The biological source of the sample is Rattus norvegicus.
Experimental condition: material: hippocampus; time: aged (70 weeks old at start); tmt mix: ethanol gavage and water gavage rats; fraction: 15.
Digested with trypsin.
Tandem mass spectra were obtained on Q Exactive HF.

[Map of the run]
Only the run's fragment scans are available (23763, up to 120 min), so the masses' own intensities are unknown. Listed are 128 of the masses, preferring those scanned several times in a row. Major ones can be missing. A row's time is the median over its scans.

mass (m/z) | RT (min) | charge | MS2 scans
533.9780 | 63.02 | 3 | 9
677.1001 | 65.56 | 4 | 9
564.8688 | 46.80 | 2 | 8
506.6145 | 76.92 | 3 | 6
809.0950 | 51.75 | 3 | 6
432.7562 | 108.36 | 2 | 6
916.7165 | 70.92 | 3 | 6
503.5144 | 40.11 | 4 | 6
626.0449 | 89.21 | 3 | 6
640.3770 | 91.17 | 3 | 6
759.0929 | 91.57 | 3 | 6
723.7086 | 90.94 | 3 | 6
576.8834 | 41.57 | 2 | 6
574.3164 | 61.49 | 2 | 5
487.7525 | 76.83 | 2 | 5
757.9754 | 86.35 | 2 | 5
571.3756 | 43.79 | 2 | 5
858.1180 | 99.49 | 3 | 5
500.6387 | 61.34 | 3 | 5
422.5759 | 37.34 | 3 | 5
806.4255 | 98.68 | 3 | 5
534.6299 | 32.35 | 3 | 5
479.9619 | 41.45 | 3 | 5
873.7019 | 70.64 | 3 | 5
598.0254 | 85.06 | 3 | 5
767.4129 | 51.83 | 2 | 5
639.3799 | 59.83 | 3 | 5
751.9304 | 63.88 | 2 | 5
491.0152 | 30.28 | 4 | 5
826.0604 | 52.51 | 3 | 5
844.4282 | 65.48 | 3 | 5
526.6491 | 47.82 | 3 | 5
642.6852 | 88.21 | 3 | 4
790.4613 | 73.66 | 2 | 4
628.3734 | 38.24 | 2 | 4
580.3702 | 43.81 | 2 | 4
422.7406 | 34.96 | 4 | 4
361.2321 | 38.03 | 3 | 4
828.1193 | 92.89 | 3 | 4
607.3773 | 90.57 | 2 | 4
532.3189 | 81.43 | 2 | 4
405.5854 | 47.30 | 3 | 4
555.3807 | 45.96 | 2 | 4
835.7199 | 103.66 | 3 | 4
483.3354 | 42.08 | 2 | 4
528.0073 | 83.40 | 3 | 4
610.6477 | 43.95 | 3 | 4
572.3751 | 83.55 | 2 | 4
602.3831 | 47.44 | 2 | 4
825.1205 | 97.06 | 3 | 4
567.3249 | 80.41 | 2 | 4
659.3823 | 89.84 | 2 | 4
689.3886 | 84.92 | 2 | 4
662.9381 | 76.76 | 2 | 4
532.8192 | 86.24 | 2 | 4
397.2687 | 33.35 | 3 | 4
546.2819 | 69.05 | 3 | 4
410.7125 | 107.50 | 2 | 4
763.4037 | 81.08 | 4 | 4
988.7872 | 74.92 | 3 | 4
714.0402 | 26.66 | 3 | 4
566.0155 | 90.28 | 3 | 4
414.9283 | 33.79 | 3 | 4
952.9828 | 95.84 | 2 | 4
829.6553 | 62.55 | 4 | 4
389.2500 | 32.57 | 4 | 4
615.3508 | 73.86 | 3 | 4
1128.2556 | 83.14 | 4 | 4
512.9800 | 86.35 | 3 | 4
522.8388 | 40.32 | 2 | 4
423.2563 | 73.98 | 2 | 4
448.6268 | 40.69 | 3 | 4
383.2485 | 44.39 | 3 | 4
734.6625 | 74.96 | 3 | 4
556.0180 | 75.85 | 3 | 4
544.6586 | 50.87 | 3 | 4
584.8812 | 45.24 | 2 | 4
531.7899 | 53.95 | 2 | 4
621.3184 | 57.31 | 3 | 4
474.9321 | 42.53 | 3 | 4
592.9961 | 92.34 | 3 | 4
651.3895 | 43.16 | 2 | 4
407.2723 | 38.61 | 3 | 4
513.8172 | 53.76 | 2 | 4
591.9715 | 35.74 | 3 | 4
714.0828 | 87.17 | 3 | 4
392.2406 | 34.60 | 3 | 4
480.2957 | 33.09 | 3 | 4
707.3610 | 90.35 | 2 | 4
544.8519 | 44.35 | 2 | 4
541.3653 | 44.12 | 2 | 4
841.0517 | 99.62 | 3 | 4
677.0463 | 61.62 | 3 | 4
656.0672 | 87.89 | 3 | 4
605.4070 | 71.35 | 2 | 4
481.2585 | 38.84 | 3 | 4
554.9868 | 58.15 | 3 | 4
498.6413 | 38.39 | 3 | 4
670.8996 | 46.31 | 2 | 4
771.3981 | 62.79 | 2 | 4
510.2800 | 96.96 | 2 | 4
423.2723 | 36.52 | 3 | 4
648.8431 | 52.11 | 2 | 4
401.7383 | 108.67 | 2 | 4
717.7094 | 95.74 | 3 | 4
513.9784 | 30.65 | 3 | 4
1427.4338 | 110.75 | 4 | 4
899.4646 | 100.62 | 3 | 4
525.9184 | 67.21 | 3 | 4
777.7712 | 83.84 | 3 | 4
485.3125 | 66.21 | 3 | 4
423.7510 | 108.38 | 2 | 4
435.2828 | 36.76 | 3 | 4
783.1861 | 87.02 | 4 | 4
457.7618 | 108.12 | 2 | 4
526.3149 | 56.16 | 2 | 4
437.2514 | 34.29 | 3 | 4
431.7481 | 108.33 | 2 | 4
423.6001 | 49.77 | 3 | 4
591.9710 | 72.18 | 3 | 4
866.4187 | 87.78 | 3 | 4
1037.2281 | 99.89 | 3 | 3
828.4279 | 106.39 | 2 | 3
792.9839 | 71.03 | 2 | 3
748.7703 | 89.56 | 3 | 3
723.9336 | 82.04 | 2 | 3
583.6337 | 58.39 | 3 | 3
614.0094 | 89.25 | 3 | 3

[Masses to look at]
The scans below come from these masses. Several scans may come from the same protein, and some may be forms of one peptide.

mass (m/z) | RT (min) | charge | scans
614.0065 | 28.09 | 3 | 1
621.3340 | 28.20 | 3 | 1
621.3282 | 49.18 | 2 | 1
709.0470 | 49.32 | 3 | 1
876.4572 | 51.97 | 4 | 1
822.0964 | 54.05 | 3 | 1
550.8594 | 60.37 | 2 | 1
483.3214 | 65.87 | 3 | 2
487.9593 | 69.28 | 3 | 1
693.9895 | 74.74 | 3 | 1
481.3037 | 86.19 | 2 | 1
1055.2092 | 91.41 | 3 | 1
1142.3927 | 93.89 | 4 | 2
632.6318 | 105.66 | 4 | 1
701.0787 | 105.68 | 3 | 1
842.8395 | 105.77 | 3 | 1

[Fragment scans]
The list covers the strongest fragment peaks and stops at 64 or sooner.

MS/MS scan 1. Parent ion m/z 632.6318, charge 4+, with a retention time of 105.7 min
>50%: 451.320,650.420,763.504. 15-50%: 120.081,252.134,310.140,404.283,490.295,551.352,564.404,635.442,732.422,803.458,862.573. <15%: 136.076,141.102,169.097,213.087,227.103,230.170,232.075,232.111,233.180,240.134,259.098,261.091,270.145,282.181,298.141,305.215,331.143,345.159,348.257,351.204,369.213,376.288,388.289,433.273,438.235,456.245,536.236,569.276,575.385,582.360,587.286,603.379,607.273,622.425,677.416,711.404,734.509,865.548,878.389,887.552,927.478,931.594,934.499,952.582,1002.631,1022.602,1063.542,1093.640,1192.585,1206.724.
Annotation:
451.320	y1
564.404	y2
635.442	y3
734.509	y4
865.548	y5
952.582	y6
404.283	b1
551.352	b2
650.420	b3
763.504	b4
862.573	b5
1022.602	b6
1093.640	b7
1206.724	b8
376.288	a1
622.425	a3
141.102	internal-PA-CO
169.097	internal-PA
232.075	internal-C(+57.02)A
252.134	internal-PAT-H2O
270.145	internal-PAT
282.181	internal-ALP
331.143	internal-VC(+57.02)A
345.159	internal-C(+57.02)AL
369.213	internal-PATV
456.245	internal-PATVS
587.286	internal-PATVSM
120.081	Imm-F
305.215	cleaved tag
Candidate: (+304.21)-VFVIVC(+57.02)ALPATVSMVALK(+304.21) selected as M+1
Reliability: confident
From: Synaptic vesicle glycoprotein 2B (Sv2b, Q63564)

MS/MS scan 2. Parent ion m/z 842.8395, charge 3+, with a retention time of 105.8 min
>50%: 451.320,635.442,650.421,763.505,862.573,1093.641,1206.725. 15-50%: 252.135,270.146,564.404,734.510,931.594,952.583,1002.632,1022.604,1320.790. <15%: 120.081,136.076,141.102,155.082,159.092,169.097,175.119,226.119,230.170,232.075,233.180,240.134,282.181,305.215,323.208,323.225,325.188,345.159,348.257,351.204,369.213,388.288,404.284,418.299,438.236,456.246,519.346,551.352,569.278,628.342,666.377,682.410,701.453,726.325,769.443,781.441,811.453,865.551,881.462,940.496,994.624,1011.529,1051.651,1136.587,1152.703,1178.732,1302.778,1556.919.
Annotation:
451.320	y1
564.404	y2
635.442	y3
734.510	y4
865.551	y5
952.583	y6
1051.651	y7
1152.703	y8
1320.790	y10
404.284	b1
551.352	b2
650.421	b3
763.505	b4
862.573	b5
1022.604	b6
1093.641	b7
1206.725	b8
1302.778	y10-H2O
1556.919	b12-H2O
1178.732	a8
141.102	internal-PA-CO
169.097	internal-PA
232.075	internal-C(+57.02)A
252.135	internal-PAT-H2O
270.146	internal-PAT
282.181	internal-ALP
345.159	internal-C(+57.02)AL
369.213	internal-PATV
456.246	internal-PATVS
120.081	Imm-F
305.215	cleaved tag
Candidate: (+304.21)-VFVIVC(+57.02)ALPATVSMVALK(+304.21)
Reliability: confident
From: Synaptic vesicle glycoprotein 2B (Sv2b, Q63564)

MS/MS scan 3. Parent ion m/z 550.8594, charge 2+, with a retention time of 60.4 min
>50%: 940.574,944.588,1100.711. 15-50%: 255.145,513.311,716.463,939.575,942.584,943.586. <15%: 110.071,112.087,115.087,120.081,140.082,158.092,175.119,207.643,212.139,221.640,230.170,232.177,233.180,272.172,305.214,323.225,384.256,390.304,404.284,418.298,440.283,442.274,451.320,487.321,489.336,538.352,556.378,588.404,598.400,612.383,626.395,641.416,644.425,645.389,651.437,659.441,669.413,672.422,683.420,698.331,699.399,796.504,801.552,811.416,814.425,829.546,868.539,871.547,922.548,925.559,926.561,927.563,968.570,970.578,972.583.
Annotation:
175.119	y1
272.172	y2
442.274	y4
221.640	y4++
513.311	y5
612.383	y6
683.420	y7
418.298	b1
489.336	b2
588.404	b3
659.441	b4
716.463	b5
829.546	b6
158.092	y1-NH3
255.145	y2-NH3
390.304	a1
801.552	a6
1100.711	precursor
112.087	Imm-R-NH3
305.214	cleaved tag
Candidate: (+304.21)-LAVAGLPR
Reliability: confident
From: Neogenin (Neo1, P97603)

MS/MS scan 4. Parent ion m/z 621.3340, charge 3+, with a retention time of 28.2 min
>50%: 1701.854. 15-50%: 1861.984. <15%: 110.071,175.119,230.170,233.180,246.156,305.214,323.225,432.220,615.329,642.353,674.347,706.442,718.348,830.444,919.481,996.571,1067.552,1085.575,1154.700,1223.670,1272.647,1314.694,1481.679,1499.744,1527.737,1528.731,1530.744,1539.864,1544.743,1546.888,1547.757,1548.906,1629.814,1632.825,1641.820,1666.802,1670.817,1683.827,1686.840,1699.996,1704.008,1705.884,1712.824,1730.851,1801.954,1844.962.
Annotation:
175.119	y1
432.220	y3
674.347	y5
642.353	b6-H2O++
1670.817	b9-NH3
615.329	precursor-H2O+++
1861.984	precursor
305.214	cleaved tag
Candidate: (+304.21)-NEK(+304.21)GEIEQER with a sodium ion in place of a proton (+21.982 Da) (unlocalised)
Reliability: possible
From: Plasma membrane calcium-transporting ATPase 1 (Atp2b1, P11505) (or a close relative), if the peptide is right

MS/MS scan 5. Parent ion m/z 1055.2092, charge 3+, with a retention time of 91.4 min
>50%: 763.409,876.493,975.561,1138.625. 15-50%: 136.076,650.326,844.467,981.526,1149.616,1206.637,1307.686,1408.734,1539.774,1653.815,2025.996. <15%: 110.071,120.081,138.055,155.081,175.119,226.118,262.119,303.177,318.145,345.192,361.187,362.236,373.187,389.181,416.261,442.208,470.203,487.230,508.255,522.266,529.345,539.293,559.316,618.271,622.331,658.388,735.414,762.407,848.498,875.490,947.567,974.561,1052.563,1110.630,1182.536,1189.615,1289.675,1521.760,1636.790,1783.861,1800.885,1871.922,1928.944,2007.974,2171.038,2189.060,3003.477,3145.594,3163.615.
Annotation:
175.119	y1
303.177	y2
416.261	y3
529.345	y4
658.388	y5
844.467	y6
981.526	y7
1052.563	y8
1149.616	y9
1206.637	y10
1307.686	y11
1408.734	y12
1539.774	y13
1653.815	y14
1800.885	y15
1871.922	y16
1928.944	y17
2025.996	y18
2189.060	y19
362.236	b1
522.266	b2
650.326	b3
763.409	b4
876.493	b5
975.561	b6
1138.625	b7
1189.615	y10-NH3
1289.675	y11-H2O
1521.760	y13-H2O
1636.790	y14-NH3
1783.861	y15-NH3
2007.974	y18-H2O
2171.038	y19-H2O
622.331	a3
735.414	a4
848.498	a5
947.567	a6
1110.630	a7
3163.615	precursor
155.081	internal-PG
226.118	internal-PGA
262.119	internal-FN
318.145	internal-YPG
373.187	internal-PGAF
389.181	internal-YPGA
487.230	internal-PGAFN
618.271	internal-PGAFNM
110.071	Imm-H
120.081	Imm-F
136.076	Imm-Y
Candidate: (+304.21)-GC(+57.02)QLLVYPGAFNMTTGPAHWELLQR
Reliability: confident
From: Omega-amidase NIT2 (Nit2, Q497B0)

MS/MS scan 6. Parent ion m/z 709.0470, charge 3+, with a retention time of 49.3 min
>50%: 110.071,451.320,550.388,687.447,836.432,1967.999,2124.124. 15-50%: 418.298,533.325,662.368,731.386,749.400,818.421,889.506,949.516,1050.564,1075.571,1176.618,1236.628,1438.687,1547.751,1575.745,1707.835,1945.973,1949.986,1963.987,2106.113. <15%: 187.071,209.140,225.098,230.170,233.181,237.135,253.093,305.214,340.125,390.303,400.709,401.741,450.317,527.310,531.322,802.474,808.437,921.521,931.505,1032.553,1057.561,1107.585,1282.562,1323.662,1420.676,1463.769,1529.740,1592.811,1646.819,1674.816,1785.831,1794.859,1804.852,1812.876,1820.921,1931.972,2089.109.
Annotation:
451.320	y1
550.388	y2
687.447	y3
802.474	y4
401.741	y4++
889.506	y5
1075.571	y7
1176.618	y8
1463.769	y11
1592.811	y12
1707.835	y13
418.298	b1
533.325	b2
662.368	b3
749.400	b4
836.432	b5
949.516	b6
1050.564	b7
1107.585	b8
1236.628	b9
1323.662	b10
1438.687	b11
1575.745	b12
1674.816	b13
1057.561	y7-H2O
731.386	b4-H2O
818.421	b5-H2O
931.505	b6-H2O
1032.553	b7-H2O
1420.676	b11-H2O
390.303	a1
808.437	a5
921.521	a6
1547.751	a12
1646.819	a13
187.071	internal-GE
209.140	internal-HV-CO
225.098	internal-DH-CO
237.135	internal-HV
253.093	internal-DH
340.125	internal-SDH
110.071	Imm-H
305.214	cleaved tag
Candidate: (+304.21)-IDESSLTGESDHVK(+304.21)
Reliability: confident
From: Plasma membrane calcium-transporting ATPase 1 (Atp2b1, P11505) (or a close relative)

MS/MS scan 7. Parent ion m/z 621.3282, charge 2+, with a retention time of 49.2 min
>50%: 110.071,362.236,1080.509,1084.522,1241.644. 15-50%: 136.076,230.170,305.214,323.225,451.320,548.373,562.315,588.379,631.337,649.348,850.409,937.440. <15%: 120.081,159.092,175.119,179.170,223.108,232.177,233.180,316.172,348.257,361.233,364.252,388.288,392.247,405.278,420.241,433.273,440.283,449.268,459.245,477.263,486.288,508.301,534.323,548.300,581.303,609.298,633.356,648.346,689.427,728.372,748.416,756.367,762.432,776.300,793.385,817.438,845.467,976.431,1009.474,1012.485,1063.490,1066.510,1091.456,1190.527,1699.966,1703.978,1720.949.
Annotation: no ion series assigned
Candidate: no confident match

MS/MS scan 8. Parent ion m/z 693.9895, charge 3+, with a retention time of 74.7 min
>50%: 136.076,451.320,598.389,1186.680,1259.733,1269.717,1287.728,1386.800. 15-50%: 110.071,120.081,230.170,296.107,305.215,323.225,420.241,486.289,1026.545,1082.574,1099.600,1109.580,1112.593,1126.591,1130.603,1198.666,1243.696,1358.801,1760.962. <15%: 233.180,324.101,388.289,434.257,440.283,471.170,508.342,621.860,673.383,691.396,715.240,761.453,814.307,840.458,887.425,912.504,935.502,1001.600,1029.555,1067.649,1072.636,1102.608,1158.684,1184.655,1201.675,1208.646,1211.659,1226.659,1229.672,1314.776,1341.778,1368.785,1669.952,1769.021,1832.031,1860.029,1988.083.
Annotation:
451.320	y1
598.389	y2
761.453	y3
324.101	b2
471.170	b3
715.240	b5
814.307	b6
296.107	a2
120.081	Imm-F
136.076	Imm-Y
305.215	cleaved tag
Candidate: C(+57.02)YFEDVTSTDTYFK(+304.21)
Reliability: confident
From: Synaptic vesicle glycoprotein 2B (Sv2b, Q63564)

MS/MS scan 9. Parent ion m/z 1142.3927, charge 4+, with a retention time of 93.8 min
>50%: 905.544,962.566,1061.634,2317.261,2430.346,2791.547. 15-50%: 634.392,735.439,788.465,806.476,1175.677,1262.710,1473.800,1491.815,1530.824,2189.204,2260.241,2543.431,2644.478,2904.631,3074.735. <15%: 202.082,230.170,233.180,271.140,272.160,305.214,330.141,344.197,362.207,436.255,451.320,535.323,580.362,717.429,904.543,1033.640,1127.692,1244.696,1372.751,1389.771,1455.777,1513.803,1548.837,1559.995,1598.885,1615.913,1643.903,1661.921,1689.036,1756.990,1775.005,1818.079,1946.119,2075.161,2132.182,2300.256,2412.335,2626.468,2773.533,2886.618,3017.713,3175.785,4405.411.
Annotation:
451.320	y1
580.362	y2
1127.692	y4
1559.995	y5
1689.036	y6
1818.079	y7
436.255	b1
535.323	b2
634.392	b3
735.439	b4
806.476	b5
905.544	b6
962.566	b7
1061.634	b8
1175.677	b9
1262.710	b10
1491.815	b12
1548.837	b13
1661.921	b14
1775.005	b15
1372.751	b31+++
2300.256	y13-H2O
717.429	b4-H2O
788.465	b5-H2O
1244.696	b10-H2O
1473.800	b12-H2O
1530.824	b13-H2O
1643.903	b14-H2O
1756.990	b15-H2O
1033.640	a8
202.082	internal-NS
271.140	internal-GVN
272.160	internal-VTA
330.141	internal-NSQ
344.197	internal-IFT-H2O
362.207	internal-IFT
305.214	cleaved tag
Candidate: (+304.21)-MVVTAVGVNSQTGIIFTLLGAGGEEEEK(+304.21)K(+304.21)DEK(+304.21)
Reliability: confident
From: Plasma membrane calcium-transporting ATPase 1 (Atp2b1, P11505)

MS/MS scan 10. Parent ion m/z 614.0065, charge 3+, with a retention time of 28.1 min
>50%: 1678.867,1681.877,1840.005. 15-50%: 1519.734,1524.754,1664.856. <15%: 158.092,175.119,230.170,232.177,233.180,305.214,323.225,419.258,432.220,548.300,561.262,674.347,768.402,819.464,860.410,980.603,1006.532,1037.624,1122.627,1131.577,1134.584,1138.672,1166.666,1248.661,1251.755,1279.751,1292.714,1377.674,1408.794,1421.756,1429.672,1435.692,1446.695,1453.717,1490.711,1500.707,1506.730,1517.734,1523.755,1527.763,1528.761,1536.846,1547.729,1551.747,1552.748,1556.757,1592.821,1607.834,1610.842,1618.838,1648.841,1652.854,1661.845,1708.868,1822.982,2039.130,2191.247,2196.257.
Annotation:
175.119	y1
432.220	y3
561.262	y4
674.347	y5
860.410	y7
1292.714	y8
1421.756	y9
419.258	b1
548.300	b2
980.603	b3
1037.624	b4
1166.666	b5
1279.751	b6
1408.794	b7
1536.846	b8
158.092	y1-NH3
1138.672	a5
1251.755	a6
1840.005	precursor
305.214	cleaved tag
Candidate: (+304.21)-NEK(+304.21)GEIEQER
Reliability: probable
From: Plasma membrane calcium-transporting ATPase 1 (Atp2b1, P11505) (or a close relative)

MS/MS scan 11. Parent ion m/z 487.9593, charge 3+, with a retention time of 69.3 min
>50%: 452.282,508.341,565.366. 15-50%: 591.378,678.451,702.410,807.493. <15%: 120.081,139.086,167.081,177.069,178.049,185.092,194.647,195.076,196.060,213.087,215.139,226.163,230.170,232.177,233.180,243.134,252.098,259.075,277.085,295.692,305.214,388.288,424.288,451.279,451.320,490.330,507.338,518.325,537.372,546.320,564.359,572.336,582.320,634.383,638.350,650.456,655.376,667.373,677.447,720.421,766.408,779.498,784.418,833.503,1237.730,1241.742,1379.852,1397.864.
Annotation:
451.320	y1
226.163	y1++
508.341	y2
655.376	y3
784.418	y4
452.282	b1
565.366	b2
678.451	b3
807.493	b4
490.330	y2-H2O
591.378	y3-CH4SO
638.350	y3-NH3
720.421	y4-CH4SO
766.408	y4-H2O
833.503	y5-CH4SO
424.288	a1
537.372	a2
650.456	a3
779.498	a4
215.139	internal-LE-CO
243.134	internal-LE
259.075	internal-EM(+15.99)-H2O
277.085	internal-EM(+15.99)
120.081	Imm-F
305.214	cleaved tag
Candidate: (+304.21)-FLLEM(+15.99)GK(+304.21)
Reliability: confident
From: Synaptic vesicle glycoprotein 2B (Sv2b, Q63564)

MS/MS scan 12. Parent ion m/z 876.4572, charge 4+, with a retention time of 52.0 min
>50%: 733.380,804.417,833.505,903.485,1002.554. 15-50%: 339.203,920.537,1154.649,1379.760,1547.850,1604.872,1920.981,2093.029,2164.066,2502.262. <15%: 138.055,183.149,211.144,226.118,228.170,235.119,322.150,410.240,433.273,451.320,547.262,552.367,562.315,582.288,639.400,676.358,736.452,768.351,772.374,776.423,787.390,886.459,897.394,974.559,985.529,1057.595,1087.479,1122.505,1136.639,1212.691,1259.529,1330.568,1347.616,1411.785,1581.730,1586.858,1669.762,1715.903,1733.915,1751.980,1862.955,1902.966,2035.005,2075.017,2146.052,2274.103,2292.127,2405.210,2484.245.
Annotation:
451.320	y1
552.367	y2
639.400	y3
736.452	y4
833.505	y5
920.537	y6
1057.595	y7
1154.649	y8
1379.760	y10
1547.850	y12
1604.872	y13
1733.915	y14
1862.955	y15
2035.005	y17
433.273	b1
562.315	b2
676.358	b3
733.380	b4
804.417	b5
903.485	b6
1002.554	b7
1212.691	b9
1411.785	b11
1136.639	y8-H2O
1586.858	y13-H2O
1715.903	y14-H2O
1902.966	y16-NH3
2075.017	y18-NH3
2146.052	y19-NH3
2274.103	y20-NH3
2484.245	y22-NH3
787.390	b5-NH3
886.459	b6-NH3
985.529	b7-NH3
776.423	a5
974.559	a7
183.149	internal-PL-CO
211.144	internal-PL
226.118	internal-PQ
235.119	internal-PH
322.150	internal-PHS
339.203	internal-PLQ
410.240	internal-PLQA
547.262	internal-PQPHS
582.288	internal-PLQAGD
Candidate: (+304.21)-QENGAVVPLQAGDGEEGPAPQPHSPPSTK(+304.21)
Reliability: confident
From: Proline-rich transmembrane protein 2 (Prrt2, D3ZFB6)

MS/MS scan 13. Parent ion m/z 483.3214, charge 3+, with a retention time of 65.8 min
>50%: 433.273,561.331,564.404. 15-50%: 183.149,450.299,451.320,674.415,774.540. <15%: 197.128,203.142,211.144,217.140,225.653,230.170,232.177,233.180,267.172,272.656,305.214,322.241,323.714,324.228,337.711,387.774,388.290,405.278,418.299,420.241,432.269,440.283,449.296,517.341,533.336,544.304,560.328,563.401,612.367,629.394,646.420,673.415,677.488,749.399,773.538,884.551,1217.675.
Annotation:
451.320	y1
564.404	y2
677.488	y3
774.540	y4
387.774	y4++
433.273	b1
561.331	b2
674.415	b3
884.551	b5
544.304	b2-NH3
405.278	a1
533.336	a2
646.420	a3
183.149	internal-IP-CO
211.144	internal-IP
324.228	internal-IPI
305.214	cleaved tag
Candidate: (+304.21)-QQIPILK(+304.21)
Reliability: confident
From: Omega-amidase NIT2 (Nit2, Q497B0)

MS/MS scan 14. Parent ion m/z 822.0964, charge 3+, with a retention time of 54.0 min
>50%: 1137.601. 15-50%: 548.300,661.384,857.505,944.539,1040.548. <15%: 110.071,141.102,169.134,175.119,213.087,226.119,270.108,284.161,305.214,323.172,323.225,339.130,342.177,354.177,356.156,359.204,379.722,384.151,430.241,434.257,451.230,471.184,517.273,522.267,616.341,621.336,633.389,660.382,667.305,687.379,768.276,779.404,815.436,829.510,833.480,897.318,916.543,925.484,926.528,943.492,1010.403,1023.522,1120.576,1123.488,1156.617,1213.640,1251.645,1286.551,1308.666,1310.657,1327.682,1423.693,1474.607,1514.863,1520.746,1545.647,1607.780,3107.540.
Annotation:
175.119	y1
359.204	y3
430.241	y4
517.273	y5
616.341	y6
687.379	y7
815.436	y8
943.492	y9
1040.548	y10
1137.601	y11
1251.645	y12
1308.666	y13
1423.693	y14
1520.746	y15
1607.780	y16
434.257	b1
548.300	b2
661.384	b3
857.505	b5
944.539	b6
1156.617	b8
1213.640	b9
1327.682	b10
342.177	y3-NH3
925.484	y9-H2O
1023.522	y10-NH3
1120.576	y11-NH3
926.528	b6-H2O
1310.657	b10-NH3
633.389	a3
829.510	a5
916.543	a6
213.087	internal-PD
226.119	internal-PQ
270.108	internal-PDG
284.161	internal-PVS
323.172	internal-PPQ
354.177	internal-PQQ
384.151	internal-PDGN
451.230	internal-PPQQ
522.267	internal-PPQQA
621.336	internal-PPQQAV
305.214	cleaved tag
Candidate: (+304.21)-ENLPVSPDGNPPQQAVSAPSR
Reliability: confident
From: Tumor protein p53 binding protein, 2 (Tp53bp2, A0A8I6AMB5)

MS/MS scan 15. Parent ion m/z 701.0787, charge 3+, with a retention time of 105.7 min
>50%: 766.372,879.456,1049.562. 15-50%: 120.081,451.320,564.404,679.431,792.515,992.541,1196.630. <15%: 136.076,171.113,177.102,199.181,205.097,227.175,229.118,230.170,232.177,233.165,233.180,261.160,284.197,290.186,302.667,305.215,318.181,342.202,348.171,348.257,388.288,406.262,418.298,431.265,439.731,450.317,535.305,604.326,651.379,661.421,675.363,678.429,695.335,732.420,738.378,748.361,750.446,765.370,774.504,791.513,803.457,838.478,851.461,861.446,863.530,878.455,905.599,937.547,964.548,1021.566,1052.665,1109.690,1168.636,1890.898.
Annotation:
451.320	y1
564.404	y2
679.431	y3
792.515	y4
905.599	y5
1052.665	y6
1109.690	y7
406.262	b1
535.305	b2
695.335	b3
766.372	b4
879.456	b5
992.541	b6
1049.562	b7
1196.630	b8
661.421	y3-H2O
774.504	y4-H2O
748.361	b4-H2O
861.446	b5-H2O
738.378	a4
851.461	a5
964.548	a6
1021.566	a7
1168.636	a8
171.113	internal-LG
177.102	internal-GF-CO
199.181	internal-LL-CO
205.097	internal-GF
227.175	internal-LL
229.118	internal-LD
233.165	internal-FL-CO
261.160	internal-FL
284.197	internal-LLG
318.181	internal-LGF
342.202	internal-LLD
431.265	internal-LLGF
120.081	Imm-F
305.215	cleaved tag
Candidate: (+304.21)-TEC(+57.02)ALLGFLLDLK(+304.21)
Reliability: possible
Alternative assignments: (+304.21)-TEC(+57.02)ALLGFILDLK(+304.21) - possible
From: Plasma membrane calcium-transporting ATPase 1 (Atp2b1, P11505) (or a close relative)

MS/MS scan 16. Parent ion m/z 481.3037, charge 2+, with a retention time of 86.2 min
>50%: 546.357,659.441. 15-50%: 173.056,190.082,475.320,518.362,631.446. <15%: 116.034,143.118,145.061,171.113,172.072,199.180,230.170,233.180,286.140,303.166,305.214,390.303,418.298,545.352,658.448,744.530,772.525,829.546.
Annotation:
190.082	y2
303.166	y3
418.298	b1
475.320	b2
546.357	b3
659.441	b4
772.525	b5
829.546	b6
116.034	y1-NH3
172.072	y2-H2O
173.056	y2-NH3
286.140	y3-NH3
390.303	a1
518.362	a3
631.446	a4
744.530	a5
143.118	internal-LG-CO
171.113	internal-LG
305.214	cleaved tag
Candidate: (+304.21)-LGAILGN
Reliability: probable
From: Synaptic vesicle glycoprotein 2B (Sv2b, Q63564) (or a close relative)

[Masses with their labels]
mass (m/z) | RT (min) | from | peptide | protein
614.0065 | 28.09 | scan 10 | (+304.21)-NEK(+304.21)GEIEQER | Atp2b1 (or a close relative)
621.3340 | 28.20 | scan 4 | (+304.21)-NEK(+304.21)GEIEQER and a sodium ion in place of a proton (+21.982 Da), position not fixed by the fragments (only a guess) | Atp2b1 (or a close relative), if the peptide is right
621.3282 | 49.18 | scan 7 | no label | -
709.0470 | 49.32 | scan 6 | (+304.21)-IDESSLTGESDHVK(+304.21) | Atp2b1 (or a close relative)
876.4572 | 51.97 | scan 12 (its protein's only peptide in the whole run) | (+304.21)-QENGAVVPLQAGDGEEGPAPQPHSPPSTK(+304.21) | Prrt2 (rests on one peptide)
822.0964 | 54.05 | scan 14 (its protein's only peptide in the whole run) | (+304.21)-ENLPVSPDGNPPQQAVSAPSR | Tp53bp2 (rests on one peptide)
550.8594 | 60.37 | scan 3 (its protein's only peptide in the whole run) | (+304.21)-LAVAGLPR | Neo1 (rests on one peptide)
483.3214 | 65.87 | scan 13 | (+304.21)-QQIPILK(+304.21) | Nit2
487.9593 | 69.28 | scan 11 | (+304.21)-FLLEM(+15.99)GK(+304.21) | Sv2b
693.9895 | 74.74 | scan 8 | C(+57.02)YFEDVTSTDTYFK(+304.21) | Sv2b
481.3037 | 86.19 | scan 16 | (+304.21)-LGAILGN | Sv2b (or a close relative)
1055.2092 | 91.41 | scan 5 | (+304.21)-GC(+57.02)QLLVYPGAFNMTTGPAHWELLQR | Nit2
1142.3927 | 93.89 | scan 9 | (+304.21)-MVVTAVGVNSQTGIIFTLLGAGGEEEEK(+304.21)K(+304.21)DEK(+304.21) | Atp2b1
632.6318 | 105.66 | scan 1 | (+304.21)-VFVIVC(+57.02)ALPATVSMVALK(+304.21) selected as M+1 | Sv2b
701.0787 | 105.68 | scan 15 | (+304.21)-TEC(+57.02)ALLGFLLDLK(+304.21) (I or L uncertain) | Atp2b1 (or a close relative)
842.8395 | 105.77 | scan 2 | (+304.21)-VFVIVC(+57.02)ALPATVSMVALK(+304.21) | Sv2b

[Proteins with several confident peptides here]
- Scans 1, 2, 8, 11 and 16: 4 peptides of Synaptic vesicle glycoprotein 2B (Sv2b, Q63564). These scans cover residues 278-295, 303-309, 477-490 and 636-642 of its 683 residues. 1 of the peptides could also come from a close relative.
- Scans 5 and 13: 2 peptides of Omega-amidase NIT2 (Nit2, Q497B0). These scans cover residues 169-193 and 256-262 of its 276 residues.
- Scans 6, 9, 10 and 15: 4 peptides of Plasma membrane calcium-transporting ATPase 1 (Atp2b1, P11505). These scans cover residues 238-251, 273-304, 545-557 and 745-754 of its 1220 residues. 3 of the peptides could also come from a close relative. Scan 4 may belong here too.